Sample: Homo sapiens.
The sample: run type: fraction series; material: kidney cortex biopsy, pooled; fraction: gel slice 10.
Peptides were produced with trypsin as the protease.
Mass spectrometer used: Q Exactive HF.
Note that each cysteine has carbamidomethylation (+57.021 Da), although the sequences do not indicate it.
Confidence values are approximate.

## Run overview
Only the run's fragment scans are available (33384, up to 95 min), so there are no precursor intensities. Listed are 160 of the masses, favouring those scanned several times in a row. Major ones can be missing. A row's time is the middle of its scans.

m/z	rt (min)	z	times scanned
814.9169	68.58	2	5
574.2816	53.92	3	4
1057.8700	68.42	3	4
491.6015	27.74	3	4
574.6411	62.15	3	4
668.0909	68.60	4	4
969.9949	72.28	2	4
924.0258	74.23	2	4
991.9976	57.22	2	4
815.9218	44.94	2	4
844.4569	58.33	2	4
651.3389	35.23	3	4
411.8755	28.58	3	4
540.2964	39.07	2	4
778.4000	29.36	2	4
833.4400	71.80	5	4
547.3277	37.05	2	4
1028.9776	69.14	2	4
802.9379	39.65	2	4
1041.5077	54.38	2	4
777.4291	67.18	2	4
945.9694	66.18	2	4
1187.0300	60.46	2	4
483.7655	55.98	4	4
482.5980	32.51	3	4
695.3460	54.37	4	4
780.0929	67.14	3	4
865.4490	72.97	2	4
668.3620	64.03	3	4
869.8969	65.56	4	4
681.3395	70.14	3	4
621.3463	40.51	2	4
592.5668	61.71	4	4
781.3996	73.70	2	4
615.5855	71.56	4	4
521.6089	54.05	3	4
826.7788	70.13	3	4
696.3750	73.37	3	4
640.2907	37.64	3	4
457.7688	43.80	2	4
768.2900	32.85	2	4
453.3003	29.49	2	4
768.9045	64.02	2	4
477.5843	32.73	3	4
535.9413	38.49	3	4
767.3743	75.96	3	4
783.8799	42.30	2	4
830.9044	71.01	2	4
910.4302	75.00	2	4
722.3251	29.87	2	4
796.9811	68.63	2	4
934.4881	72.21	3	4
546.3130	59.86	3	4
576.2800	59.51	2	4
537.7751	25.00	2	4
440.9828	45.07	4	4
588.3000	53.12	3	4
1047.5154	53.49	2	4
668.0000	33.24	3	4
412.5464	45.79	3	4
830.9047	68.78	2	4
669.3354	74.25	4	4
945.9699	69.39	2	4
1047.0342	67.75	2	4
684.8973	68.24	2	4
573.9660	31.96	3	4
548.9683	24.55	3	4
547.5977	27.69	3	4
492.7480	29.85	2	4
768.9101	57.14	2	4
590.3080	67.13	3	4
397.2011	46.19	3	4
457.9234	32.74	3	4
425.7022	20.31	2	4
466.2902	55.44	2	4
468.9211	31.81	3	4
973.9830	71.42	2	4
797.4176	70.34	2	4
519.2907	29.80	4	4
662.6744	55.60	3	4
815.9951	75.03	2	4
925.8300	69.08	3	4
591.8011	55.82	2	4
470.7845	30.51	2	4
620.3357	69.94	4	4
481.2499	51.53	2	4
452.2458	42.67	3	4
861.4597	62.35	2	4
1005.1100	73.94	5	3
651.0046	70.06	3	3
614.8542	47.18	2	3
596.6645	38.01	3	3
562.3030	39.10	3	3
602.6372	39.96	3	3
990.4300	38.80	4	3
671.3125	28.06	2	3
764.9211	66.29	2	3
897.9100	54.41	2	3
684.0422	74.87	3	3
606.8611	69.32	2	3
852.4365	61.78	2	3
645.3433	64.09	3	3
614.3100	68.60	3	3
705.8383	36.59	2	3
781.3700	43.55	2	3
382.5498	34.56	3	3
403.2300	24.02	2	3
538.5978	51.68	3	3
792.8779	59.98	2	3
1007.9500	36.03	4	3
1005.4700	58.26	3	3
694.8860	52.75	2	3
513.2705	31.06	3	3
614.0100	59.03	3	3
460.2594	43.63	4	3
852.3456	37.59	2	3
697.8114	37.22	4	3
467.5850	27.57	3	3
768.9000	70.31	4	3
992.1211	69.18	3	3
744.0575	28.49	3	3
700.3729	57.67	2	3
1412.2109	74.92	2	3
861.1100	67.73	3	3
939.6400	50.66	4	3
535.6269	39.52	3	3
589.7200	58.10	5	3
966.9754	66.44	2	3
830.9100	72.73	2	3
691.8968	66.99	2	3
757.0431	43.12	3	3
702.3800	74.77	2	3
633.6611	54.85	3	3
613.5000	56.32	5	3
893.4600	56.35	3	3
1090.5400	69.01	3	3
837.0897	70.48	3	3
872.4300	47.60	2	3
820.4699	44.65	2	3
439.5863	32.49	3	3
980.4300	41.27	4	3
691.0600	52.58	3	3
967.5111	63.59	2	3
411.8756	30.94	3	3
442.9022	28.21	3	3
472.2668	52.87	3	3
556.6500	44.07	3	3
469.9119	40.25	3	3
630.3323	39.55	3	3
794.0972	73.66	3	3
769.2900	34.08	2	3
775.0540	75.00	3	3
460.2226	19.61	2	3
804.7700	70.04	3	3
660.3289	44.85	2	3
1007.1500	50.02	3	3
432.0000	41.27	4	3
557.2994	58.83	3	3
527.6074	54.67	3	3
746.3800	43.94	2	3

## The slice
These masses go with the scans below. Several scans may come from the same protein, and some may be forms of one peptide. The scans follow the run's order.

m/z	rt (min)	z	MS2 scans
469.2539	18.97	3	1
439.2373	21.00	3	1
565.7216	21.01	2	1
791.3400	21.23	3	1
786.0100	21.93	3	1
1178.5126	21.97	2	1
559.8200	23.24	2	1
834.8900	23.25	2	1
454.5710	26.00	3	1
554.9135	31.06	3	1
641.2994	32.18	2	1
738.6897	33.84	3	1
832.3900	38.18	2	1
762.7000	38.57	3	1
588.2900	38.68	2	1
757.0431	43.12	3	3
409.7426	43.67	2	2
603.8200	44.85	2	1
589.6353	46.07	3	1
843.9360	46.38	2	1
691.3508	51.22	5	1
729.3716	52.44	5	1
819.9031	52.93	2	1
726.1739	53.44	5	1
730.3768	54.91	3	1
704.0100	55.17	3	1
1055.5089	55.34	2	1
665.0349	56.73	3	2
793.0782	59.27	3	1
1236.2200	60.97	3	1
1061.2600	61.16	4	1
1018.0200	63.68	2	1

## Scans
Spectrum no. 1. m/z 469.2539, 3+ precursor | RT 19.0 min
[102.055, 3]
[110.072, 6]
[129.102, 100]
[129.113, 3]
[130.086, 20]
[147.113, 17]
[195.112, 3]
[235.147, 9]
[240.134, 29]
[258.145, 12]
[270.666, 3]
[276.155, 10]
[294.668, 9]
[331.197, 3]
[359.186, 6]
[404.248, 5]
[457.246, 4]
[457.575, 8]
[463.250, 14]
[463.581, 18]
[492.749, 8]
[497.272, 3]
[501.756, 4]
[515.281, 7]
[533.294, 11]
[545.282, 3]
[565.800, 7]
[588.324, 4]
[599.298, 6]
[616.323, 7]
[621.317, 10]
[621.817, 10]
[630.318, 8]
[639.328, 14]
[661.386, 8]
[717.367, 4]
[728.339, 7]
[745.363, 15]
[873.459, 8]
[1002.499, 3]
Assignment: NLLIMCKEKEK
How sure: 0.65
Close rivals: KEQM[Oxidation]RIQSLEK, 0.05
From: HAUS augmin-like complex subunit 8 (HAUS8, Q9BT25), if the peptide is right
Fragment annotation, assuming the first: 147.113 y1 +K | 276.155 y2 +E | 404.248 y3 +K | 533.294 y4 +E | 661.386 y5 +K | 331.197 y5++ | 745.363 b6 | 873.459 b7 +K | 1002.499 b8 +E | 501.756 b8++ | 565.800 b9++ +K | 630.318 b10++ +E | 129.102 y1-H2O | 130.086 y1-NH3 | 258.145 y2-H2O | 515.281 y4-H2O | 728.339 b6-NH3 | 492.749 b8-H2O++ | 621.317 b10-H2O++ | 621.817 b10-NH3++ | 463.250 precursor-H2O+++ | 463.581 precursor-NH3+++ | 102.055 immonium E

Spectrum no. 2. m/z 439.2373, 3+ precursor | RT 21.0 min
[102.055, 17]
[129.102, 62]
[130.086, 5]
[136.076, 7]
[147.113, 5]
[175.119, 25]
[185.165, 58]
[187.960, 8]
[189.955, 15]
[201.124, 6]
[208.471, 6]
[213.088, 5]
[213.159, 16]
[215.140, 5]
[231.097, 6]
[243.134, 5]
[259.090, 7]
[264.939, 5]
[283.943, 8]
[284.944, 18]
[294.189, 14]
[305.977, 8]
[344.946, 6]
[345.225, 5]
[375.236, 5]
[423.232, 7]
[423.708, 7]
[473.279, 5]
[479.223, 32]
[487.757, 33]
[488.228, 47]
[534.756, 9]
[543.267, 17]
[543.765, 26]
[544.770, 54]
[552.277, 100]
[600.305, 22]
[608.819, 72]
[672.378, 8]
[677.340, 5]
Assignment: VLEEEEQRRK
How sure: 0.99
From: Caldesmon (CALD1, Q05682)
Fragment annotation: 147.113 y1 +K | 294.189 y4++ +QRR | 423.232 y6++ +EE | 487.757 y7++ +E | 552.277 y8++ +E | 608.819 y9++ +L | 213.159 b2 +VL | 129.102 y1-H2O | 130.086 y1-NH3 | 543.267 y8-H2O++ | 543.765 y8-NH3++ | 600.305 y9-NH3++ | 185.165 a2 | 215.140 LE-CO internal | 231.097 EE-CO internal | 243.134 LE internal | 259.090 EE internal | 102.055 immonium E

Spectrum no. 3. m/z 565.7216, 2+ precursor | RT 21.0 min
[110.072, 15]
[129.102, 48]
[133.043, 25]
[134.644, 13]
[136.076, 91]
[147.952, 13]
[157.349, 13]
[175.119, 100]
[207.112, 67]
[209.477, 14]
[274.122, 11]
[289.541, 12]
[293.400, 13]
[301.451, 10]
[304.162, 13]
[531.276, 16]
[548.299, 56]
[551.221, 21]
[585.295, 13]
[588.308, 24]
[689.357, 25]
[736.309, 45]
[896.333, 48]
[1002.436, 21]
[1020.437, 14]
Assignment: AYCGQCSER
How sure: 0.99
From: Protein kinase C zeta type (PRKCZ, Q05513)
Fragment annotation: 175.119 y1 +R | 304.162 y2 +E | 551.221 y4 +CS | 736.309 y6 +GQ | 896.333 y7 +C | 207.112 a2 | 133.043 immonium C(cam) | 136.076 immonium Y

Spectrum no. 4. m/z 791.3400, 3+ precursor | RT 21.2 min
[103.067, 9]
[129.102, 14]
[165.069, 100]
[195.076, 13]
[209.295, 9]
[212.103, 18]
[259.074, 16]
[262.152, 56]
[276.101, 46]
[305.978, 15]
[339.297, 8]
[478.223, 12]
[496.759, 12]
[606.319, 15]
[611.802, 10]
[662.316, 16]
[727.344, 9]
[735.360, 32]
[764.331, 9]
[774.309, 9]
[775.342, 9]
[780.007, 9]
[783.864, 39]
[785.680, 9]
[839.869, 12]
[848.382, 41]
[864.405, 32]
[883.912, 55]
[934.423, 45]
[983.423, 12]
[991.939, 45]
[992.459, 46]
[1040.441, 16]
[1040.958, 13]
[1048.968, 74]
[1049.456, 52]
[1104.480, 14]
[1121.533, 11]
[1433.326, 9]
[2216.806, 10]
Assignment: M[Oxidation]QNDTAENETTEKEEKSESR
How sure: 0.99
From: Caldesmon (CALD1, Q05682)
Fragment annotation: 262.152 y2 +SR | 478.223 y4 +SE | 606.319 y5 +K | 735.360 y6 +E | 864.405 y7 +E | 496.759 y8++ +K | 1121.533 y9 +E | 611.802 y10++ +T | 662.316 y11++ +T | 783.864 y13++ +NE | 848.382 y14++ +E | 883.912 y15++ +A | 934.423 y16++ +T | 991.939 y17++ +D | 1048.968 y18++ +N | 276.101 b2 +M[Oxidation]Q | 775.342 y13-NH3++ | 839.869 y14-NH3++ | 983.423 y17-NH3++ | 1040.441 y18-NH3++ | 1104.480 y19-NH3++ | 212.103 b2-CH4SO | 259.074 b2-NH3 | 785.680 precursor-NH3+++

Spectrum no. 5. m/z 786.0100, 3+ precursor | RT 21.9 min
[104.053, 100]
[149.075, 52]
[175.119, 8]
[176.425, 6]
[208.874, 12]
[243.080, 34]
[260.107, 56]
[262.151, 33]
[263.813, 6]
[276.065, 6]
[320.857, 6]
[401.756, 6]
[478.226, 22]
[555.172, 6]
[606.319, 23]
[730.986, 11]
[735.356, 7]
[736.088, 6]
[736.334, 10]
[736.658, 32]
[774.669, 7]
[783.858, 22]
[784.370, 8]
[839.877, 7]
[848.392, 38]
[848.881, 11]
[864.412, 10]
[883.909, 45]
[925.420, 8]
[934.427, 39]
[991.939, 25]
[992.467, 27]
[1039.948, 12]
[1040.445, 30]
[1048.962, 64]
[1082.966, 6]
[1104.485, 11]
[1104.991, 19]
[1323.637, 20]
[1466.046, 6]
Relative to scan 4, the neutral mass is about 15.99 Da lighter. The peaks in common include scan 4's y6, y7, y13++, y14++, y15++, y16++, y17++ and y18++. Shifted by that mass: that scan's b2 to 260.107.
Assignment: MQNDTAENETTEKEEKSESR
How sure: 0.99
From: Caldesmon (CALD1, Q05682)
Fragment annotation: 175.119 y1 +R | 262.151 y2 +S | 478.226 y4 +SE | 606.319 y5 +K | 735.356 y6 +E | 864.412 y7 +E | 1323.637 y11 | 783.858 y13++ +NE | 848.392 y14++ +E | 883.909 y15++ +A | 934.427 y16++ +T | 991.939 y17++ +D | 1048.962 y18++ +N | 260.107 b2 +MQ | 839.877 y14-NH3++ | 925.420 y16-H2O++ | 1039.948 y18-H2O++ | 1040.445 y18-NH3++ | 1104.485 y19-NH3++ | 243.080 b2-NH3 | 104.053 immonium M | 1104.991 y19-NH3++ isotope

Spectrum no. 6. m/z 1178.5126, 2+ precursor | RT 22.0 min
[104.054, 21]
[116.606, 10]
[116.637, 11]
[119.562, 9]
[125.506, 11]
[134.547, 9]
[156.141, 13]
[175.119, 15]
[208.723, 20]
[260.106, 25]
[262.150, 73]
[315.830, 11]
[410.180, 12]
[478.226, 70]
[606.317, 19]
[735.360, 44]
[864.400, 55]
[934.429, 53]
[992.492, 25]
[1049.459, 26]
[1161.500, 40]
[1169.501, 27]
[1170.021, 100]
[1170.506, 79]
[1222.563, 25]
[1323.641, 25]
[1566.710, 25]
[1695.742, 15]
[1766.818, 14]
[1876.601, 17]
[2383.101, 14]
Same neutral mass as scan 5, at another charge and at about the same time. Recurring here: that scan's y1, y2, y4, y5, y6, y7, y11 and y16++.
Assignment: MQNDTAENETTEKEEKSESR
How sure: 0.99
From: Caldesmon (CALD1, Q05682)
Fragment annotation: 175.119 y1 +R | 262.150 y2 +S | 478.226 y4 +SE | 606.317 y5 +K | 735.360 y6 +E | 864.400 y7 +E | 992.492 y8 +K | 1323.641 y11 +TTE | 1566.710 y13 +NE | 1695.742 y14 +E | 1766.818 y15 +A | 934.429 y16++ +T | 260.106 b2 +MQ | 1169.501 precursor-H2O++ | 1170.021 precursor-NH3++ | 104.054 immonium M

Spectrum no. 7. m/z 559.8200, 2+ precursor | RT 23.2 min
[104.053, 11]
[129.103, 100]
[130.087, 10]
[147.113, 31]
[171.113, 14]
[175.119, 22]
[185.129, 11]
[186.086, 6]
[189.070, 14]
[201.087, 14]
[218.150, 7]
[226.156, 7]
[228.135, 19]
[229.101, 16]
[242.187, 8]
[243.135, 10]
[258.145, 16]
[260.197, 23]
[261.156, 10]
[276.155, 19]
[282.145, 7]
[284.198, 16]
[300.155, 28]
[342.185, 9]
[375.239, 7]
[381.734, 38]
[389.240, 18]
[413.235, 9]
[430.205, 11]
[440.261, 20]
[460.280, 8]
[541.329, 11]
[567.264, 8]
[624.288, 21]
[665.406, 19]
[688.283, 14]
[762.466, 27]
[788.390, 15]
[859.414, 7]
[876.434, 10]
Assignment: INEPPKPAPR
How sure: 0.98
From: Disabled homolog 2 (DAB2, P98082)
Fragment annotation: 175.119 y1 +R | 440.261 y4 +PAP | 665.406 y6 +PK | 762.466 y7 +P | 381.734 y7++ | 228.135 b2 +IN

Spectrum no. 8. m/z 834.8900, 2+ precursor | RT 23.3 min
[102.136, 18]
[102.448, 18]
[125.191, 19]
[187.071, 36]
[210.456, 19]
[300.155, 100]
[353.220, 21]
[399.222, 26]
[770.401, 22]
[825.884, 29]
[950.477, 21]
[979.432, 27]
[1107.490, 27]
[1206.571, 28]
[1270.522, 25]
Assignment: EGIVVESNHDSHM[Oxidation]AK
How sure: 0.60
From: Na(+)/H(+) exchange regulatory cofactor NHE-RF3 (PDZK1, Q5T2W1), if the peptide is right
Fragment annotation: 187.071 b2 +EG | 300.155 b3 +I | 399.222 b4 +V | 825.884 precursor-H2O++

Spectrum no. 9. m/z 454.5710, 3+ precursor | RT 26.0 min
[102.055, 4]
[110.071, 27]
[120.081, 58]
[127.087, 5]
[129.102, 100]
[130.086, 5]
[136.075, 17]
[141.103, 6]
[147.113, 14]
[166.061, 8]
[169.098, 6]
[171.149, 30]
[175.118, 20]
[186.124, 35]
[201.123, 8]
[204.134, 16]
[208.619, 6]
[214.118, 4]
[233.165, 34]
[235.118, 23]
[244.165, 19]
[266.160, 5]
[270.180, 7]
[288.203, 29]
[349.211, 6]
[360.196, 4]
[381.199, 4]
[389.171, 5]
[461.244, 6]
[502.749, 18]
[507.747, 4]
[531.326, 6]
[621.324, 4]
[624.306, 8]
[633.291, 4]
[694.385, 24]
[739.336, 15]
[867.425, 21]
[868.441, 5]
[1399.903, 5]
Assignment: FIPHKDYTANR
How sure: 0.99
From: Mini-chromosome maintenance complex-binding protein (MCMBP, Q9BTE3)
Fragment annotation: 175.118 y1 +R | 360.196 y3 +AN | 461.244 y4 +T | 624.306 y5 +Y | 739.336 y6 +D | 867.425 y7 +K | 502.749 y8++ +H | 233.165 a2 | 110.071 immonium H | 120.081 immonium F | 136.075 immonium Y

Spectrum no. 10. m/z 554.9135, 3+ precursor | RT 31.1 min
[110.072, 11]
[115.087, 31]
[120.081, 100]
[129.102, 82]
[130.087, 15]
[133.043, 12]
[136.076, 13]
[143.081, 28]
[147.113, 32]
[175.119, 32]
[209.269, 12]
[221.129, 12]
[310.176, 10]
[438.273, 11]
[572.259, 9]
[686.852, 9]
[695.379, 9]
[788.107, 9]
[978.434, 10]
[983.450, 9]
Assignment: no confident match

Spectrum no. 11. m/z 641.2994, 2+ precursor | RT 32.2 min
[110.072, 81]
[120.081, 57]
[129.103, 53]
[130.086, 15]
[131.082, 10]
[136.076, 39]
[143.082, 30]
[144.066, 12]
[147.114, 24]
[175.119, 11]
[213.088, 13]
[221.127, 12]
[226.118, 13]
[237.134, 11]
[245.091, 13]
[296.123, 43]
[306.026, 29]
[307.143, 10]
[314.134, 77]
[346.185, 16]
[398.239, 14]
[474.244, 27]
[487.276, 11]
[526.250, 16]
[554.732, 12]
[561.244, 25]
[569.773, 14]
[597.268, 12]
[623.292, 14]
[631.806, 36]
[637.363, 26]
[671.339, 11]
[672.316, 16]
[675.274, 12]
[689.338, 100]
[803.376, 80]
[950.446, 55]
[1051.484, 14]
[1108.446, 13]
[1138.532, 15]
Assignment: [Acetyl]-TSTFNPRECK
How sure: 0.99
From: Na(+)/H(+) exchange regulatory cofactor NHE-RF3 (PDZK1, Q5T2W1)
Fragment annotation: 147.114 y1 +K | 307.143 y2 +C | 689.338 y5 +PRE | 803.376 y6 +N | 950.446 y7 +F | 1051.484 y8 +T | 526.250 y8++ | 1138.532 y9 +S | 569.773 y9++ | 144.066 b1 +[Acetyl]-T | 129.103 y1-H2O | 130.086 y1-NH3 | 671.339 y5-H2O | 672.316 y5-NH3 | 213.088 b2-H2O | 314.134 b3-H2O | 120.081 immonium F

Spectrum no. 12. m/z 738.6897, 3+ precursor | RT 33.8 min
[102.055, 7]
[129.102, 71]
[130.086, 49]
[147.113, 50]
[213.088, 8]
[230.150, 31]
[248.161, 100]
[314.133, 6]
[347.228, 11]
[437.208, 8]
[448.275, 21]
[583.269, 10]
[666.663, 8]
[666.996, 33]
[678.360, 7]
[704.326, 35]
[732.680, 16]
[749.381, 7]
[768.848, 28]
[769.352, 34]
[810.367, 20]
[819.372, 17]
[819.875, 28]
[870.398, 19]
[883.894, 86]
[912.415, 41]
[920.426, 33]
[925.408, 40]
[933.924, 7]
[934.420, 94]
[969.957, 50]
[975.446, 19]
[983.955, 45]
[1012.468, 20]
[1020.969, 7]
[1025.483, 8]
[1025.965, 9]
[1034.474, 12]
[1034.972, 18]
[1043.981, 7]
Assignment: SESRQERYEIEETETVTK
How sure: 0.99
From: Caldesmon (CALD1, Q05682)
Fragment annotation: 147.113 y1 +K | 248.161 y2 +T | 347.228 y3 +V | 448.275 y4 +T | 678.360 y6 +TE | 749.381 y12++ | 666.663 y16+++ | 437.208 b7++ | 583.269 b9++ +YE | 704.326 b11++ +IE | 768.848 b12++ +E | 819.372 b13++ +T | 883.894 b14++ +E | 934.420 b15++ +T | 983.955 b16++ +V | 1034.474 b17++ +T | 129.102 y1-H2O | 130.086 y1-NH3 | 230.150 y2-H2O | 810.367 b13-H2O++ | 925.408 b15-H2O++ | 975.446 b16-NH3++ | 1025.483 b17-H2O++ | 1025.965 b17-NH3++ | 732.680 precursor-H2O+++ | 102.055 immonium E | 769.352 b12++ isotope | 819.875 b13++ isotope | 1034.972 b17++ isotope

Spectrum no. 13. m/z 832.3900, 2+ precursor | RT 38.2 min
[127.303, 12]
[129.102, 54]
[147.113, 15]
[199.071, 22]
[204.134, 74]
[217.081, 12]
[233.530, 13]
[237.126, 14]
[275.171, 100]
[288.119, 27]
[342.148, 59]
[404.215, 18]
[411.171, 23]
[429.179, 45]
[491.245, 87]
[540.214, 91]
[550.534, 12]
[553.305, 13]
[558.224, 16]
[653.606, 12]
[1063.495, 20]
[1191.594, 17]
Assignment: SPEKKATEDEGSEQK as its M+1 isotope
How sure: 0.55
From: Antithrombin-III (SERPINC1, P01008), if the peptide is right
Fragment annotation: 147.113 y1 +K | 275.171 y2 +Q | 404.215 y3 +E | 491.245 y4 +S | 129.102 y1-H2O | 553.305 b5-NH3

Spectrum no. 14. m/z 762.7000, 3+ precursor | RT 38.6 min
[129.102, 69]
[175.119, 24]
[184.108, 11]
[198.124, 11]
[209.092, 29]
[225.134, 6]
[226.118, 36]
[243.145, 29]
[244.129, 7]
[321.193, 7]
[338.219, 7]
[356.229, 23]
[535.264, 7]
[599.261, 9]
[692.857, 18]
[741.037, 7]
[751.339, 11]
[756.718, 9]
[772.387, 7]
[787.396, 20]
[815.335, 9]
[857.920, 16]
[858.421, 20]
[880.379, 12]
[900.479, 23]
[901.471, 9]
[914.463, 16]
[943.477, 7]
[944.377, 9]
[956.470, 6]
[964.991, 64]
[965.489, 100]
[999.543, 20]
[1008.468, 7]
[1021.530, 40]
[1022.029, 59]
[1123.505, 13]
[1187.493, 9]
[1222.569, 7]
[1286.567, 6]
Assignment: KGGDQTSLLVVDKETDNM[Oxidation]YR as its M+1 isotope
How sure: 0.90
From: Na(+)/H(+) exchange regulatory cofactor NHE-RF3 (PDZK1, Q5T2W1) (or a close relative)
Fragment annotation: 175.119 y1 +R | 599.261 y4 +NM[Oxidation]Y | 815.335 y6 +TD | 944.377 y7 +E | 1187.493 y9 +DK | 1286.567 y10 +V | 243.145 b3 +KGG | 787.396 b8 | 900.479 b9 +L | 999.543 b10 +V | 535.264 y4-CH4SO | 751.339 y6-CH4SO | 880.379 y7-CH4SO | 1123.505 y9-CH4SO | 1222.569 y10-CH4SO | 225.134 b3-H2O | 226.118 b3-NH3 | 741.037 precursor-CH4SO+++

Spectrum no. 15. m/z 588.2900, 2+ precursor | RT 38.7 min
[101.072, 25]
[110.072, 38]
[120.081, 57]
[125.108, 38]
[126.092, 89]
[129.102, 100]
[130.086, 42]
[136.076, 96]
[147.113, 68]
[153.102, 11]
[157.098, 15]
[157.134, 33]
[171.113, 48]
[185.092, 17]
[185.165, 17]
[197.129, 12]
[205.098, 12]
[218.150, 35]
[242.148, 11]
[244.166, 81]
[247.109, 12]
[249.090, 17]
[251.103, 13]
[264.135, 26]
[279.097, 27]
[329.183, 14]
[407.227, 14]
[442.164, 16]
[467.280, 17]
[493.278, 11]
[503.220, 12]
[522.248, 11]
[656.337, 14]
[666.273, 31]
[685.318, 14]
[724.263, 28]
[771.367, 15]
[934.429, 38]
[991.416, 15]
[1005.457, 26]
Assignment: [Acetyl]-KAYDYFQAK
How sure: 0.90
From: Na(+)/H(+) exchange regulatory cofactor NHE-RF3 (PDZK1, Q5T2W1) (or a close relative)
Fragment annotation: 147.113 y1 +K | 218.150 y2 +A | 493.278 y4 +FQ | 656.337 y5 +Y | 771.367 y6 +D | 934.429 y7 +Y | 1005.457 y8 +A | 171.113 b1 +[Acetyl]-K | 242.148 b2 +A | 129.102 y1-H2O | 130.086 y1-NH3 | 329.183 y3-NH3 | 503.220 b4-NH3 | 666.273 b5-NH3 | 251.103 YD-CO internal | 279.097 YD internal | 442.164 YDY internal | 101.072 immonium Q | 120.081 immonium F | 136.076 immonium Y

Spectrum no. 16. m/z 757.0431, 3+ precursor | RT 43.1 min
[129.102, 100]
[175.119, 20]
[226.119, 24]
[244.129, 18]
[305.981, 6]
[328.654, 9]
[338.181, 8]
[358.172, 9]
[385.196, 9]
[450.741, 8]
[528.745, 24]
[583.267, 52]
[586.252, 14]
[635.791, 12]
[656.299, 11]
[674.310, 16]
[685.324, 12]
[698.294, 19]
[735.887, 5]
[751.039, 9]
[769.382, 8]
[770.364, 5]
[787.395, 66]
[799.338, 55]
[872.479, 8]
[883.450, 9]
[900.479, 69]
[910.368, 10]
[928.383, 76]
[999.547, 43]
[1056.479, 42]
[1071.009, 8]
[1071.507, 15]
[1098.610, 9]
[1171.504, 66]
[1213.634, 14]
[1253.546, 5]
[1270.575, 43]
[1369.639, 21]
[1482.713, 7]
Assignment: KGGDQTSLLVVDKETDNMYR
How sure: 0.99
From: Na(+)/H(+) exchange regulatory cofactor NHE-RF3 (PDZK1, Q5T2W1) (or a close relative)
Fragment annotation: 175.119 y1 +R | 338.181 y2 +Y | 583.267 y4 +NM | 698.294 y5 +D | 799.338 y6 +T | 928.383 y7 +E | 1056.479 y8 +K | 528.745 y8++ | 1171.504 y9 +D | 586.252 y9++ | 1270.575 y10 +V | 635.791 y10++ | 1369.639 y11 +V | 685.324 y11++ | 1482.713 y12 +L | 1071.009 y19++ | 358.172 b4 | 674.310 b7 +QTS | 787.395 b8 +L | 900.479 b9 +L | 450.741 b9++ | 999.547 b10 +V | 1098.610 b11 +V | 1213.634 b12 +D | 735.887 b14++ +KE | 910.368 y7-H2O | 1253.546 y10-NH3 | 226.119 b3-NH3 | 656.299 b7-H2O | 328.654 b7-H2O++ | 769.382 b8-H2O | 770.364 b8-NH3 | 385.196 b8-H2O++ | 883.450 b9-NH3 | 872.479 a9 | 751.039 precursor-H2O+++ | 244.129 DK internal | 1071.507 y19++ isotope

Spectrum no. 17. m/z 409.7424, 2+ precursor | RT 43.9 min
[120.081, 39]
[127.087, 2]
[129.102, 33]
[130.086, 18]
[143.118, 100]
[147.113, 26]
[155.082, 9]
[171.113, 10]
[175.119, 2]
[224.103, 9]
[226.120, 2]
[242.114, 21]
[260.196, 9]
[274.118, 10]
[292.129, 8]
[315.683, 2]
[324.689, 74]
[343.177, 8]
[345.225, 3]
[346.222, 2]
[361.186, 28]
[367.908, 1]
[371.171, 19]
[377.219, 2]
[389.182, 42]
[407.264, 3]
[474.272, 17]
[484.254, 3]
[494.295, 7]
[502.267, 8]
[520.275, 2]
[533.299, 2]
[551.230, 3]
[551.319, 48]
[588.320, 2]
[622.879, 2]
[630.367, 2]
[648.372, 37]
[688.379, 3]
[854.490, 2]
Assignment: GLPGSFIK
How sure: 0.99
From: Na(+)/H(+) exchange regulatory cofactor NHE-RF3 (PDZK1, Q5T2W1) (or a close relative)
Fragment annotation: 147.113 y1 +K | 260.196 y2 +I | 407.264 y3 +F | 494.295 y4 +S | 551.319 y5 +G | 648.372 y6 +P | 324.689 y6++ | 171.113 b2 +GL | 129.102 y1-H2O | 130.086 y1-NH3 | 630.367 y6-H2O | 315.683 y6-H2O++ | 143.118 a2 | 127.087 PG-CO internal | 155.082 PG internal | 224.103 PGS-H2O internal | 242.114 PGS internal | 274.118 GSF-H2O internal | 292.129 GSF internal | 389.182 PGSF internal | 502.267 PGSFI internal | 120.081 immonium F

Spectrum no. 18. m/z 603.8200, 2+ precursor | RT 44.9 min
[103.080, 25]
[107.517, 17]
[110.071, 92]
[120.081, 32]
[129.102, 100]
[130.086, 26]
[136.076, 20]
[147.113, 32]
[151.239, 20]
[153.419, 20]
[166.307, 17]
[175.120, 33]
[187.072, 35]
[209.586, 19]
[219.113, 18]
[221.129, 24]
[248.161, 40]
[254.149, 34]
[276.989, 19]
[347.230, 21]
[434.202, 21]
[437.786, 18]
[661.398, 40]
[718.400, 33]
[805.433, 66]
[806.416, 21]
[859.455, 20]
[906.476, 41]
Assignment: unknown

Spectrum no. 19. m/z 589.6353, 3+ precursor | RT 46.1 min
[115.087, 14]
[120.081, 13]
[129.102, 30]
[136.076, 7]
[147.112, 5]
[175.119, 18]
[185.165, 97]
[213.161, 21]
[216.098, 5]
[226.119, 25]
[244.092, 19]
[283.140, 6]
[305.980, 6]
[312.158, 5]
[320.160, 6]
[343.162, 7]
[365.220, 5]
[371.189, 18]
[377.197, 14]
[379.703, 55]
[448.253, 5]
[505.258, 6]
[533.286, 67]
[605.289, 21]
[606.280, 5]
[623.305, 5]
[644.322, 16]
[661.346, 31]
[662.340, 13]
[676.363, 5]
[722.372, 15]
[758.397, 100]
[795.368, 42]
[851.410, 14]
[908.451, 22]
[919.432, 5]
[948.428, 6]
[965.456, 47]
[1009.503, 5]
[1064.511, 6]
Assignment: KGVYMTDITPQGVAMR
How sure: 0.99
From: Na(+)/H(+) exchange regulatory cofactor NHE-RF3 (PDZK1, Q5T2W1) (or a close relative)
Fragment annotation: 175.119 y1 +R | 377.197 y3 +AM | 533.286 y5 +GV | 661.346 y6 +Q | 758.397 y7 +P | 379.703 y7++ | 448.253 b4 | 795.368 b7 +MTD | 908.451 b8 +I | 1009.503 b9 +T | 505.258 b9++ | 644.322 y6-NH3 | 371.189 y7-NH3++ | 662.340 b6-H2O | 722.372 b14-H2O++ | 226.119 PQ internal | 283.140 PQG internal | 320.160 GVY internal | 136.076 immonium Y

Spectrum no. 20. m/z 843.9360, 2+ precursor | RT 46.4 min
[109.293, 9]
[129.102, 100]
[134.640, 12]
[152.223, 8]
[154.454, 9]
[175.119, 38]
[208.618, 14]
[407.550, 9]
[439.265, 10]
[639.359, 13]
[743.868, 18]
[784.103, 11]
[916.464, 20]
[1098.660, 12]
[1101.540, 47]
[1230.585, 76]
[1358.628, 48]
Assignment: LSKQEGQNYGFFLR
How sure: 0.99
From: Na(+)/H(+) exchange regulatory cofactor NHE-RF3 (PDZK1, Q5T2W1)
Fragment annotation: 175.119 y1 +R | 639.359 y5 | 916.464 y7 +NY | 1101.540 y9 +GQ | 1230.585 y10 +E | 1358.628 y11 +Q | 743.868 y12++ +K | 439.265 b4-H2O

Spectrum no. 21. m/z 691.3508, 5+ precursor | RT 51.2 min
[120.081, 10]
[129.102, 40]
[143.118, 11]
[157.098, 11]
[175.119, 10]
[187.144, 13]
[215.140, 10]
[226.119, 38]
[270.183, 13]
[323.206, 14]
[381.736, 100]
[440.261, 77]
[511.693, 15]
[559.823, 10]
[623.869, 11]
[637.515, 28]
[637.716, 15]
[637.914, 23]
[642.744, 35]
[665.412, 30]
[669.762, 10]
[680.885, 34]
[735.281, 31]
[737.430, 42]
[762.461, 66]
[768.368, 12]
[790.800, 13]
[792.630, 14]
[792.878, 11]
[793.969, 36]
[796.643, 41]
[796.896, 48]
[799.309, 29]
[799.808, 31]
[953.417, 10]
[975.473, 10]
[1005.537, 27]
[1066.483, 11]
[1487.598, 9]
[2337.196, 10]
Relative to scan 7, this peptide measures about 2334.09 Da heavier. Recurring here: scan 7's y1, y4, y6, y7 and y7++.
Assignment: VGIPQENADHDDFDANQLLNKINEPPKPAPR
How sure: 0.90
From: Disabled homolog 2 (DAB2, P98082)
Fragment annotation: 175.119 y1 +R | 440.261 y4 +PAP | 665.412 y6 +PK | 762.461 y7 +P | 381.736 y7++ | 1005.537 y9 +NE | 559.823 y10++ +I | 623.869 y11++ +K | 680.885 y12++ +N | 737.430 y13++ +L | 793.969 y14++ +L | 637.515 y28^5 | 157.098 b2 +VG | 270.183 b3 +I | 129.102 a2 | 226.119 PQ internal | 323.206 PPK internal | 120.081 immonium F | 637.716 y28^5 isotope | 637.914 y28^5 2nd isotope

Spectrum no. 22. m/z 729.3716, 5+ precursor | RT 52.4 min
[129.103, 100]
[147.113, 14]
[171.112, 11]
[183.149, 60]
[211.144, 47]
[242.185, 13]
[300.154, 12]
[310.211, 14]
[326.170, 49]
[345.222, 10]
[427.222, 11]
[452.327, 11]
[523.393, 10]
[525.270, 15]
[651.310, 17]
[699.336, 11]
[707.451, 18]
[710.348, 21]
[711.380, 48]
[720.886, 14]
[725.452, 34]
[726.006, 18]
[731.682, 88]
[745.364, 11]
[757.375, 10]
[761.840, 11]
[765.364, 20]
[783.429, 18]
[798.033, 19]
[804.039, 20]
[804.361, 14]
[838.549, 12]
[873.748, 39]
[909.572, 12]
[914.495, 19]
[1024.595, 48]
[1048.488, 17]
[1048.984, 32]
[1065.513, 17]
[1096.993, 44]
Assignment: KIPIVSSLADPLDTPPDSKEGIVVESNHDSHM[Oxidation]AK
How sure: 0.90
From: Na(+)/H(+) exchange regulatory cofactor NHE-RF3 (PDZK1, Q5T2W1)
Fragment annotation: 147.113 y1 +K | 1048.488 y19++ | 699.336 y19+++ | 731.682 y20+++ +P | 765.364 y21+++ +T | 873.748 y24+++ +PLD | 242.185 b2 +KI | 452.327 b4 +PI | 725.452 b7 +VSS | 838.549 b8 +L | 909.572 b9 +A | 1024.595 b10 +D | 129.103 y1-H2O | 761.840 y14-NH3++ | 707.451 b7-H2O | 300.154 LAD internal | 310.211 PIV internal | 326.170 DPL internal | 427.222 PLDT internal | 525.270 PPDSK internal | 1048.984 y19++ isotope

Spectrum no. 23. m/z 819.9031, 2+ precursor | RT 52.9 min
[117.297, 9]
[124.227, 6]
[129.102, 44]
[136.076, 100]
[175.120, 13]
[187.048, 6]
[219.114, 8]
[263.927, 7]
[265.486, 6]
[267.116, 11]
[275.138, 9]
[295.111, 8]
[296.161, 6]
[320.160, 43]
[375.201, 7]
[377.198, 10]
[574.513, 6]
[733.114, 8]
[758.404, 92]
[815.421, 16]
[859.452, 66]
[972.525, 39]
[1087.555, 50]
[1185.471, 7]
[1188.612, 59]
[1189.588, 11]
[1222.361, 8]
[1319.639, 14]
Compared with scan 19, the neutral mass is about 128.09 Da lighter. The peaks in common include that scan's y1, y3 and y7. Moved by the same mass: that scan's b4 to 320.160 (b3 here).
Assignment: GVYMTDITPQGVAMR
How sure: 0.99
From: Na(+)/H(+) exchange regulatory cofactor NHE-RF3 (PDZK1, Q5T2W1) (or a close relative)
Fragment annotation: 175.120 y1 +R | 377.198 y3 +AM | 758.404 y7 | 859.452 y8 +T | 972.525 y9 +I | 1087.555 y10 +D | 1188.612 y11 +T | 1319.639 y12 +M | 320.160 b3 +GVY | 129.102 a2 | 267.116 YM-CO internal | 295.111 YM internal | 136.076 immonium Y

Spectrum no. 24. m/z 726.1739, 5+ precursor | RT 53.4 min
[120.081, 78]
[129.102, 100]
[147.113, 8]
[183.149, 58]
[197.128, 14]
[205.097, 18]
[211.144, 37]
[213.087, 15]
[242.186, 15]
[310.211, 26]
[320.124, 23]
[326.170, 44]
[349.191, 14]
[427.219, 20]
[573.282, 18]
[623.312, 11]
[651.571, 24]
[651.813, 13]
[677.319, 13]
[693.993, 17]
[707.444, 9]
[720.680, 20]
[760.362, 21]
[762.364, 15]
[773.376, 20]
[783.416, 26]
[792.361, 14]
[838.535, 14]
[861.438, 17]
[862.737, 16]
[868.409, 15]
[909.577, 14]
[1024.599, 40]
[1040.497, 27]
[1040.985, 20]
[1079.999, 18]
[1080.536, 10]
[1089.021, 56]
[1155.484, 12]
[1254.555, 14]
Against scan 22, the neutral mass is about 15.99 Da lighter. Shared peaks include that scan's b2, b8, b9, b10 and y1. Shifted by that mass, divided by the ion's charge: scan 22's y19++ to 1040.497, y19+++ to 693.993, y24+++ to 868.409.
Assignment: KIPIVSSLADPLDTPPDSKEGIVVESNHDSHMAK
How sure: 0.90
From: Na(+)/H(+) exchange regulatory cofactor NHE-RF3 (PDZK1, Q5T2W1)
Fragment annotation: 147.113 y1 +K | 349.191 y3 +MA | 573.282 y5 +SH | 1155.484 y10 | 1254.555 y11 +V | 677.319 y12++ +V | 762.364 y14++ +GI | 623.312 y17+++ +SKE | 1040.497 y19++ +PD | 693.993 y19+++ | 1089.021 y20++ +P | 868.409 y24+++ | 242.186 b2 +KI | 838.535 b8 | 909.577 b9 +A | 1024.599 b10 +D | 129.102 y1-H2O | 1079.999 y20-H2O++ | 707.444 b7-H2O | 310.211 PIV internal | 326.170 DPL internal | 427.219 PLDT internal

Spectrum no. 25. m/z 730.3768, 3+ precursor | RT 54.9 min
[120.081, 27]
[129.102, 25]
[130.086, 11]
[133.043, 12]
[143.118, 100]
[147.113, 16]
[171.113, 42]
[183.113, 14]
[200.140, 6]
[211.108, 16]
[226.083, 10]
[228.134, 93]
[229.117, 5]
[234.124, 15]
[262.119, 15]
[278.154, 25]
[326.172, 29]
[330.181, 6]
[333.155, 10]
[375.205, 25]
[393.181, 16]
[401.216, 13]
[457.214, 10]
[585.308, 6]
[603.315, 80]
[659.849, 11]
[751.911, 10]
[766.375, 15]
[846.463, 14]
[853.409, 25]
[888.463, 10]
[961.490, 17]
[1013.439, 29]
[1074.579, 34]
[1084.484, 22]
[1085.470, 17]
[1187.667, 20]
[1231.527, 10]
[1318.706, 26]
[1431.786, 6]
Assignment: AVENGSEALMILDDQTNKLK
How sure: 0.99
From: Disabled homolog 2 (DAB2, P98082)
Fragment annotation: 147.113 y1 +K | 846.463 y7 | 961.490 y8 +D | 1074.579 y9 +L | 1187.667 y10 +I | 1318.706 y11 +M | 659.849 y11++ | 1431.786 y12 +L | 751.911 y13++ +A | 888.463 y16++ +GSE | 171.113 b2 +AV | 129.102 y1-H2O | 130.086 y1-NH3 | 853.409 b9-H2O | 143.118 a2
Probable co-eluting peptide: INFACSYPLDMK, charge 2, m/z 729.84; its peaks: 228.134 b2 | 278.154 y2 | 375.205 b3 | 393.181 y3 | 603.315 y5 | 766.375 y6 | 1013.439 y8 | 1084.484 y9

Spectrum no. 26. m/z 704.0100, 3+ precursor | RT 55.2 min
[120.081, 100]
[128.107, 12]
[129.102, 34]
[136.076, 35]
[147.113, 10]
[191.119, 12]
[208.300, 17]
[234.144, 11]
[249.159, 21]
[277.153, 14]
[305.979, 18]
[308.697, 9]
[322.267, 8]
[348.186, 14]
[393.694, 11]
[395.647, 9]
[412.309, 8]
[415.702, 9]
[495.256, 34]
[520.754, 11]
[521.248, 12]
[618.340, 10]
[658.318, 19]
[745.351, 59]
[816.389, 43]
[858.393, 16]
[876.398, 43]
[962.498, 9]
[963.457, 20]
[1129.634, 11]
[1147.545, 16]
Assignment: KGEQTSSGTLSAFASYFNSK
How sure: 0.90
From: Disabled homolog 2 (DAB2, P98082)
Fragment annotation: 147.113 y1 +K | 234.144 y2 +S | 348.186 y3 +N | 495.256 y4 +F | 658.318 y5 +Y | 745.351 y6 +S | 816.389 y7 +A | 963.457 y8 +F | 876.398 b9 | 129.102 y1-H2O | 858.393 b9-H2O | 120.081 immonium F | 136.076 immonium Y

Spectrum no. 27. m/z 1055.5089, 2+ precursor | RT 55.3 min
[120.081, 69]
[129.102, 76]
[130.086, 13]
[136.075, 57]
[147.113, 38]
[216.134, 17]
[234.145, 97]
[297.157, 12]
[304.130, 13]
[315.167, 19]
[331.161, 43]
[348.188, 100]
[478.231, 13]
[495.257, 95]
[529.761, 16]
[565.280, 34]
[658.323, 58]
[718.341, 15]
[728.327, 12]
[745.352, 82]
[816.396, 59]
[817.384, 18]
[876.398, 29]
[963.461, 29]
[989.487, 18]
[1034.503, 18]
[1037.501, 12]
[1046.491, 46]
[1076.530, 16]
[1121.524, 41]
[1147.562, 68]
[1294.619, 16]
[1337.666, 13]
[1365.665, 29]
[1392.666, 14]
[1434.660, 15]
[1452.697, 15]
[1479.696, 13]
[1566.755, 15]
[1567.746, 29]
The same neutral mass as scan 26, in a different charge state and at about the same time. Shared peaks include that scan's y1, y2, y3, y4, y5, y6, y7 and y8.
Assignment: KGEQTSSGTLSAFASYFNSK
How sure: 0.99
From: Disabled homolog 2 (DAB2, P98082)
Fragment annotation: 147.113 y1 +K | 234.145 y2 +S | 348.188 y3 +N | 495.257 y4 +F | 658.323 y5 +Y | 745.352 y6 +S | 816.396 y7 +A | 963.461 y8 +F | 1034.503 y9 +A | 1121.524 y10 +S | 1392.666 y13 +GTL | 1479.696 y14 +S | 1566.755 y15 +S | 315.167 b3 +KGE | 718.341 b7 | 876.398 b9 +GT | 989.487 b10 +L | 1076.530 b11 +S | 1147.562 b12 +A | 1294.619 b13 +F | 1365.665 b14 +A | 1452.697 b15 +S | 129.102 y1-H2O | 130.086 y1-NH3 | 216.134 y2-H2O | 331.161 y3-NH3 | 478.231 y4-NH3 | 728.327 y6-NH3 | 297.157 b3-H2O | 529.761 b11-H2O++ | 565.280 b12-H2O++ | 1434.660 b15-H2O | 1337.666 a14 | 1046.491 precursor-H2O++ | 120.081 immonium F | 136.075 immonium Y

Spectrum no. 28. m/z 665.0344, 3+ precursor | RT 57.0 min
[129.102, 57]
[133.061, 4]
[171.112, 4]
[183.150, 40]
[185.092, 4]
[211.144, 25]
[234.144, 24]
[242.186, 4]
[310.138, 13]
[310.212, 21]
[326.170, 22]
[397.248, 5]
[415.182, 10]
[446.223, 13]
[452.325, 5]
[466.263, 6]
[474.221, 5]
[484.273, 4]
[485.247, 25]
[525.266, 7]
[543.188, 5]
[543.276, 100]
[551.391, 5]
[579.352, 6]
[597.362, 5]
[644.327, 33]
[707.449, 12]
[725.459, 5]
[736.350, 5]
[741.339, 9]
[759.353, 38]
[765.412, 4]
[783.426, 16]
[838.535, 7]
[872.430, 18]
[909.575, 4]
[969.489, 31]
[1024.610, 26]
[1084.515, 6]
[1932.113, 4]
Relative to scan 24, the neutral mass is about 1633.75 Da lighter. The peaks in common include that scan's b2, b8, b9 and b10.
Assignment: KIPIVSSLADPLDTPPDSK
How sure: 0.99
From: Na(+)/H(+) exchange regulatory cofactor NHE-RF3 (PDZK1, Q5T2W1) (or a close relative)
Fragment annotation: 234.144 y2 +SK | 446.223 y4 +PD | 543.276 y5 +P | 644.327 y6 +T | 759.353 y7 +D | 872.430 y8 +L | 969.489 y9 +P | 485.247 y9++ | 1084.515 y10 +D | 242.186 b2 +KI | 452.325 b4 +PI | 551.391 b5 +V | 725.459 b7 +SS | 838.535 b8 +L | 909.575 b9 +A | 1024.610 b10 +D | 129.102 y1-H2O | 525.266 y5-H2O | 741.339 y7-H2O | 707.449 b7-H2O | 183.150 IP-CO internal | 211.144 IP internal | 310.138 PPD internal | 310.212 PIV internal | 326.170 DPL internal | 484.273 PIVSS internal | 597.362 PIVSSL internal

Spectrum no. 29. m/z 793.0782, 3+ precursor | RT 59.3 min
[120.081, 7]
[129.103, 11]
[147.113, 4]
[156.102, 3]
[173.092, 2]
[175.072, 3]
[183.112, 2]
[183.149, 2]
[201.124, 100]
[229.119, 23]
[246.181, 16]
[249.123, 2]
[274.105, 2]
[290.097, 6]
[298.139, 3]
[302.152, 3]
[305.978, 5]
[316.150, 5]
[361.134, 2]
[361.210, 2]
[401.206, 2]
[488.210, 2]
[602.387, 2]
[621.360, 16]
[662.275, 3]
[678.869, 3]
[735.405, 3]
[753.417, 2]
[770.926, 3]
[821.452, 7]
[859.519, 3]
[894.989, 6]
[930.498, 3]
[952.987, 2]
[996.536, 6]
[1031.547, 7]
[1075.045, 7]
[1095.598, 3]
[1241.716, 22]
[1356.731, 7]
Assignment: DISSDAFTALDPLGDKEIKDVK
How sure: 0.99
From: Disabled homolog 2 (DAB2, P98082)
Fragment annotation: 147.113 y1 +K | 246.181 y2 +V | 361.210 y3 +D | 602.387 y5 +IK | 859.519 y7 +KE | 1241.716 y11 | 621.360 y11++ | 1356.731 y12 +D | 678.869 y12++ | 735.405 y13++ +L | 770.926 y14++ +A | 821.452 y15++ +T | 894.989 y16++ +F | 930.498 y17++ +A | 1031.547 y19++ +SD | 1075.045 y20++ +S | 229.119 b2 +DI | 316.150 b3 +S | 129.103 y1-H2O | 298.139 b3-H2O | 201.124 a2 | 173.092 TA internal | 175.072 SS internal | 249.123 FT internal | 274.105 SDA internal | 290.097 SSD internal | 361.134 SSDA internal | 120.081 immonium F

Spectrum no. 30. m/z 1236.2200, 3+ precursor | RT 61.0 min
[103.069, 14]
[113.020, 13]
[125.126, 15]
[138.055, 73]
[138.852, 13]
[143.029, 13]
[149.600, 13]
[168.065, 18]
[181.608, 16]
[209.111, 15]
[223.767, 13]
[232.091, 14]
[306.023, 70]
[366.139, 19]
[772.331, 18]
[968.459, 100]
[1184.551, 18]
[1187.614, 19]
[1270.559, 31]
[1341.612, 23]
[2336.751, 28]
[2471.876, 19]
Assignment: STDNAFENPFFKDSFGSSQASVASSQPVSSEMYR as its M+2 isotope
How sure: 0.30
Close rivals: STDN[Deamidated]AFENPFFKDSFGSSQASVASSQPVSSEMYR as its M+1 isotope, 0.15; STDNAFEN[Deamidated]PFFKDSFGSSQASVASSQPVSSEMYR as its M+1 isotope, 0.10
From: Disabled homolog 2 (DAB2, P98082), if the peptide is right
Fragment annotation, assuming the first: 772.331 y6 | 968.459 y8 +PV | 1341.612 y12 | 1270.559 b11 | 232.091 GSS internal

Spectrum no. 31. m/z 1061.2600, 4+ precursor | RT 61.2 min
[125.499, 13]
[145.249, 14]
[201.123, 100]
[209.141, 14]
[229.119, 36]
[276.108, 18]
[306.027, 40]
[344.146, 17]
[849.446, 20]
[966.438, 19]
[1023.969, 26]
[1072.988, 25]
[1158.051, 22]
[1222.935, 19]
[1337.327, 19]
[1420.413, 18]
Assignment: DIDSGSPAEEAGLKNNDLVVAVN[Deamidated]GESVETLDHDSVVEM[Oxidation]IR as its M+1 isotope
How sure: 0.35
Close rivals: DIDSGSPAEEAGLKNNDLVVAVNGESVETLDHDSVVEM[Oxidation]IR as its M+2 isotope, 0.15; DIDSGSPAEEAGLKNN[Deamidated]DLVVAVNGESVETLDHDSVVEM[Oxidation]IR as its M+1 isotope, 0.05; DIDSGSPAEEAGLKN[Deamidated]NDLVVAVNGESVETLDHDSVVEM[Oxidation]IR as its M+1 isotope, 0.05
From: Na(+)/H(+) exchange regulatory cofactor NHE-RF3 (PDZK1, Q5T2W1) (or a close relative), if the peptide is right
Fragment annotation, assuming the first: 849.446 y7 | 1023.969 y18++ | 1222.935 y34+++ | 229.119 b2 +DI | 344.146 b3 +D | 201.123 a2

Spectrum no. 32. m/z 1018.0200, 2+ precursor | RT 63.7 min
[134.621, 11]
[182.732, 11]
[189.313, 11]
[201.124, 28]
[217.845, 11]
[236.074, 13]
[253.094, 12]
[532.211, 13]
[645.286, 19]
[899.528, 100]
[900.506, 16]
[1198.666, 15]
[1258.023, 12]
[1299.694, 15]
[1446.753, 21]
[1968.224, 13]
Assignment: DISSDAFTALDPLGDKEIK
How sure: 0.60
From: Disabled homolog 2 (DAB2, P98082), if the peptide is right
Fragment annotation: 899.528 y8 | 1198.666 y11 +ALD | 1299.694 y12 +T | 201.124 a2

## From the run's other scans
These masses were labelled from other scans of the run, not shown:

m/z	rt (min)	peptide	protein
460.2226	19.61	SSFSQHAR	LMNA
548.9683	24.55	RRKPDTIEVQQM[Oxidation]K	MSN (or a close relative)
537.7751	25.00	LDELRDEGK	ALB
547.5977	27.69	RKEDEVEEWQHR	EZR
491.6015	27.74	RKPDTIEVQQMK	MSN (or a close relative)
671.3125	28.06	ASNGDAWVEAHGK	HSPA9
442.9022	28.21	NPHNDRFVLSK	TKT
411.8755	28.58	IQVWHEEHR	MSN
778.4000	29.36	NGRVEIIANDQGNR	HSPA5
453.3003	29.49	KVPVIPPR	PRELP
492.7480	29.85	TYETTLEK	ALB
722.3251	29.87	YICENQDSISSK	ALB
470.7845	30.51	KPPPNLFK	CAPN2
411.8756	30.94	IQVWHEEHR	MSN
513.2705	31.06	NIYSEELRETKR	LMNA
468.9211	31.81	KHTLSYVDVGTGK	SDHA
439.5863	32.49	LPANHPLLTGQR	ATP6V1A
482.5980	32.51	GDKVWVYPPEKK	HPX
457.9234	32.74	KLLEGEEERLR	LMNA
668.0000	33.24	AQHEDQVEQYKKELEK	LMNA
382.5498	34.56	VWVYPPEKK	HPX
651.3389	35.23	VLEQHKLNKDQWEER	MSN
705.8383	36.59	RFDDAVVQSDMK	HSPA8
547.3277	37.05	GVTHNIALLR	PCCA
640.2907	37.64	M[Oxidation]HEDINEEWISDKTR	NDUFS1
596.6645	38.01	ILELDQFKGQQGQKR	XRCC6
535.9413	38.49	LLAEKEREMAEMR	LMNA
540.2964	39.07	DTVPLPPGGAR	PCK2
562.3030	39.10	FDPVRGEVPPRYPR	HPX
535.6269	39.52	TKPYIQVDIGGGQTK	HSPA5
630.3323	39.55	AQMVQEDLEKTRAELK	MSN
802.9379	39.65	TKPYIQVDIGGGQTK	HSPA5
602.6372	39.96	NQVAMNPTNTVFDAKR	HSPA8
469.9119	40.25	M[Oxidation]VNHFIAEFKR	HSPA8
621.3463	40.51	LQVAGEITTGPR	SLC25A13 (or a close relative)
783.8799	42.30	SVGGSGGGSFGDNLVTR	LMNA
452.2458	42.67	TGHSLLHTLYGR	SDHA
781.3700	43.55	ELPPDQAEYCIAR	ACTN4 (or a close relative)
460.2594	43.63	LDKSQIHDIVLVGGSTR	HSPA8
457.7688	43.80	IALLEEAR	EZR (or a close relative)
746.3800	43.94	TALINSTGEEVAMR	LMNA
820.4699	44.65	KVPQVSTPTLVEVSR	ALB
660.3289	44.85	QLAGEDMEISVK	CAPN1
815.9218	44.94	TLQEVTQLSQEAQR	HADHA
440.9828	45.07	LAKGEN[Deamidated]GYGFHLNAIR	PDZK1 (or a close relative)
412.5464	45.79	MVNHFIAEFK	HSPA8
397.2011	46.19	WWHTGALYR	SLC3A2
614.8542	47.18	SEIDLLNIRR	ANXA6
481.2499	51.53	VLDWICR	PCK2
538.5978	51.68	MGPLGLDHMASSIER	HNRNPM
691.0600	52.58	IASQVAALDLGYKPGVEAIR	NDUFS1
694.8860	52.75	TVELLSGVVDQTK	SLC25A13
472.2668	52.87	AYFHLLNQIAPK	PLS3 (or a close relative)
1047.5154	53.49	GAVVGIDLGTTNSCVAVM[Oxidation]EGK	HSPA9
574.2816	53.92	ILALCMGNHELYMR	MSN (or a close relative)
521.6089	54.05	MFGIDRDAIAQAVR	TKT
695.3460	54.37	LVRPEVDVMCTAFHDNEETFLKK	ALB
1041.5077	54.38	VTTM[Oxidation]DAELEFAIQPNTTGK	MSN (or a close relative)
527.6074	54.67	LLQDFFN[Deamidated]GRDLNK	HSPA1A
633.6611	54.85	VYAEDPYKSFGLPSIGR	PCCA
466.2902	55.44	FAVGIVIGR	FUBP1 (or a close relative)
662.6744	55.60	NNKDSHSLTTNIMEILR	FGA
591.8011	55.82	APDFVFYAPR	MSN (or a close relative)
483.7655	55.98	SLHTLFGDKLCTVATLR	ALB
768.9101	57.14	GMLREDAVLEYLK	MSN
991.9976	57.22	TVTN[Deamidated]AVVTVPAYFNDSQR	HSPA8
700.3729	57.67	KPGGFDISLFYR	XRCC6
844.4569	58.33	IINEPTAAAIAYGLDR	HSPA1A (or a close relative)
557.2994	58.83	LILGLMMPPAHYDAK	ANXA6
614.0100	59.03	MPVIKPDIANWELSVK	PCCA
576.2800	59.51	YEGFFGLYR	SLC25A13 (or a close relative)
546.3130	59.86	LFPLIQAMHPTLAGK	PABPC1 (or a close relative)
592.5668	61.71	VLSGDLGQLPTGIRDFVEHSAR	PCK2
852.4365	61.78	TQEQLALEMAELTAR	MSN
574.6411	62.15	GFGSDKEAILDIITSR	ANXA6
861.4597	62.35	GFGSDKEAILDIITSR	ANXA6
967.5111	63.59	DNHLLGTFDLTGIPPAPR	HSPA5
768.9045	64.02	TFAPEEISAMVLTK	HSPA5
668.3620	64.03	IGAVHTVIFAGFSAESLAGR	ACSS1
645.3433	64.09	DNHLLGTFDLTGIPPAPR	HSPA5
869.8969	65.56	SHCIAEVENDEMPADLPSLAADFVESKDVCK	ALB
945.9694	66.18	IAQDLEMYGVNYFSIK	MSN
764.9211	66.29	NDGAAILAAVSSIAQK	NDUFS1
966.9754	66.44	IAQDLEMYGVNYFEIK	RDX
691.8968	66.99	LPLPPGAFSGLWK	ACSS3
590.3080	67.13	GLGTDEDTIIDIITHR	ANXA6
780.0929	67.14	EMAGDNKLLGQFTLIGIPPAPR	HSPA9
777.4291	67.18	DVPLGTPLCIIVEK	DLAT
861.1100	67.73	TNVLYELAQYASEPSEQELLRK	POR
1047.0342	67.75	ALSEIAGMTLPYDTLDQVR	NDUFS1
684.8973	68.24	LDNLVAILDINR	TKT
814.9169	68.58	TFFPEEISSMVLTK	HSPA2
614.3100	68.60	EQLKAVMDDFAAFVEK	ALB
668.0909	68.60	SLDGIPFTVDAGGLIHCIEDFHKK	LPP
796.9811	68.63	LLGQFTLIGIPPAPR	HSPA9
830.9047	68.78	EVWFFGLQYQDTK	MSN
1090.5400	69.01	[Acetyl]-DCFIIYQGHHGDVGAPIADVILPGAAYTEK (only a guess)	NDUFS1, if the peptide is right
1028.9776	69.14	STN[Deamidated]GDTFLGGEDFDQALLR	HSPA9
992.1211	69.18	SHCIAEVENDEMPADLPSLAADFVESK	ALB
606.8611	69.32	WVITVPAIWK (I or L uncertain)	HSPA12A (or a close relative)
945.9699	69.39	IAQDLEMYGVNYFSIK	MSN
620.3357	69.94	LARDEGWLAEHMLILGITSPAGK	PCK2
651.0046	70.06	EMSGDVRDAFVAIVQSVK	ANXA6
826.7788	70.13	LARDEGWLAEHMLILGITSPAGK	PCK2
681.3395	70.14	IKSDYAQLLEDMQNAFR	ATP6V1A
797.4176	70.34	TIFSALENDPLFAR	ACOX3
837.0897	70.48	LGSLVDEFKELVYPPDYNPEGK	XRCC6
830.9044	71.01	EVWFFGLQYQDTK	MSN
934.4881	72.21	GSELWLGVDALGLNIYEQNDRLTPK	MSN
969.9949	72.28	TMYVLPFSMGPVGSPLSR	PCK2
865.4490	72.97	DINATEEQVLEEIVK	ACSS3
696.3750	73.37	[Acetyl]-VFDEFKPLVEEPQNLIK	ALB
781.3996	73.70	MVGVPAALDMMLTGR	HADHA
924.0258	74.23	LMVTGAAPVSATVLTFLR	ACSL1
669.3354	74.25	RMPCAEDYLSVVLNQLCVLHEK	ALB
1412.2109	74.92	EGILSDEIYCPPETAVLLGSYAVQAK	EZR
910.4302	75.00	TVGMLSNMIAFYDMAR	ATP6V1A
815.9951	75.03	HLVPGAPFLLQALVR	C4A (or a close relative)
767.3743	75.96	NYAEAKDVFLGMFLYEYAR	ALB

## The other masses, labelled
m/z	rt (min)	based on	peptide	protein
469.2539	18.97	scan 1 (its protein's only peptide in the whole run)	NLLIMCKEKEK (uncertain)	HAUS8, if the peptide is right (rests on one peptide)
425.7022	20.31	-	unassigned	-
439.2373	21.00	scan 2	VLEEEEQRRK	CALD1
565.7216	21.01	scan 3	AYCGQCSER	PRKCZ
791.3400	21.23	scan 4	M[Oxidation]QNDTAENETTEKEEKSESR	CALD1
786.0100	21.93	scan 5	MQNDTAENETTEKEEKSESR	CALD1
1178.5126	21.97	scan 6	MQNDTAENETTEKEEKSESR	CALD1
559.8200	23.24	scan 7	INEPPKPAPR	DAB2
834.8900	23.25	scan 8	EGIVVESNHDSHM[Oxidation]AK (uncertain)	PDZK1, if the peptide is right
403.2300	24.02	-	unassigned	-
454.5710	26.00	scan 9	FIPHKDYTANR	MCMBP
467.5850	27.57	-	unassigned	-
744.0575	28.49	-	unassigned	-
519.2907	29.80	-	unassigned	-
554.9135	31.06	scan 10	unassigned	-
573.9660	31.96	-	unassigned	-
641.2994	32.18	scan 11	[Acetyl]-TSTFNPRECK	PDZK1
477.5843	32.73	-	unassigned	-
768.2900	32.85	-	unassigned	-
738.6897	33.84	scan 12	SESRQERYEIEETETVTK	CALD1
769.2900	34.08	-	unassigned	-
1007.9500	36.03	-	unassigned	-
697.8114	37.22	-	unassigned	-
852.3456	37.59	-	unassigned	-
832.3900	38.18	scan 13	SPEKKATEDEGSEQK as its M+1 isotope (uncertain)	SERPINC1, if the peptide is right
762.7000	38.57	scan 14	KGGDQTSLLVVDKETDNM[Oxidation]YR as its M+1 isotope	PDZK1 (or a close relative)
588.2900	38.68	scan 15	[Acetyl]-KAYDYFQAK	PDZK1 (or a close relative)
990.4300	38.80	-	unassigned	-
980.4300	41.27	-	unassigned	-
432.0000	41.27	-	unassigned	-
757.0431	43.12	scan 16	KGGDQTSLLVVDKETDNMYR	PDZK1 (or a close relative)
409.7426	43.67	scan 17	GLPGSFIK	PDZK1 (or a close relative)
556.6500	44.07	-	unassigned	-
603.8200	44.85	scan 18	unassigned	-
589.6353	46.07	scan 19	KGVYMTDITPQGVAMR	PDZK1 (or a close relative)
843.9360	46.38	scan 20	LSKQEGQNYGFFLR	PDZK1
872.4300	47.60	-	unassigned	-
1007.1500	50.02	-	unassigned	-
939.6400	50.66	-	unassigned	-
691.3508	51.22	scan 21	VGIPQENADHDDFDANQLLNKINEPPKPAPR	DAB2
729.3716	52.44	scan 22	KIPIVSSLADPLDTPPDSKEGIVVESNHDSHM[Oxidation]AK	PDZK1
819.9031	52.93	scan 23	GVYMTDITPQGVAMR	PDZK1 (or a close relative)
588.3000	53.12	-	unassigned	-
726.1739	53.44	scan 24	KIPIVSSLADPLDTPPDSKEGIVVESNHDSHMAK	PDZK1
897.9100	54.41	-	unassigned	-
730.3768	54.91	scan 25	AVENGSEALMILDDQTNKLK	DAB2
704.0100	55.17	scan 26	KGEQTSSGTLSAFASYFNSK	DAB2
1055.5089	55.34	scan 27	KGEQTSSGTLSAFASYFNSK	DAB2
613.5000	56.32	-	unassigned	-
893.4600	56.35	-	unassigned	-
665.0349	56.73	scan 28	KIPIVSSLADPLDTPPDSK	PDZK1 (or a close relative)
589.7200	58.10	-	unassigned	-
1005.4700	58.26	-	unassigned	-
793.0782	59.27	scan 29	DISSDAFTALDPLGDKEIKDVK	DAB2
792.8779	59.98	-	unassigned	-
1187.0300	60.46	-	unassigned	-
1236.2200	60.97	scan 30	STDNAFENPFFKDSFGSSQASVASSQPVSSEMYR as its M+2 isotope (only a guess)	DAB2, if the peptide is right
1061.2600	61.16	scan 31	DIDSGSPAEEAGLKNNDLVVAVN[Deamidated]GESVETLDHDSVVEM[Oxidation]IR as its M+1 isotope (only a guess)	PDZK1 (or a close relative), if the peptide is right
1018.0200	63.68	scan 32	DISSDAFTALDPLGDKEIK (uncertain)	DAB2, if the peptide is right
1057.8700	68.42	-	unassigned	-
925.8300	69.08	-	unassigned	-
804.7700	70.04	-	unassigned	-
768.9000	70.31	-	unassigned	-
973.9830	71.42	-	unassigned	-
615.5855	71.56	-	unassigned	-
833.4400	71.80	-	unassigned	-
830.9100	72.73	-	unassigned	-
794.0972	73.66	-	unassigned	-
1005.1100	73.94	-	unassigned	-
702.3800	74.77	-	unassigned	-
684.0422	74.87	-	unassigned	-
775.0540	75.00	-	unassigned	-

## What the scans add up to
- Scans 2, 4, 5, 6 and 12: 3 peptides of Caldesmon (CALD1, Q05682). These scans cover residues 137-170 and 578-587 of its 793 residues.
- Scans 7, 21, 25, 26, 27 and 29: 5 peptides of Disabled homolog 2 (DAB2, P98082). These scans cover residues 188-207, 631-652 and 670-720 of its 770 residues. Scans 30 and 32 may belong here too.
- Scans 11, 14, 15, 16, 17, 19, 20, 22, 23, 24 and 28: 9 peptides of Na(+)/H(+) exchange regulatory cofactor NHE-RF3 (PDZK1, Q5T2W1). These scans cover residues 2-25, 156-171, 310-329, 397-404 and 458-500 of its 519 residues. 6 of the peptides could also come from a close relative. Scans 8 and 31 may belong here too.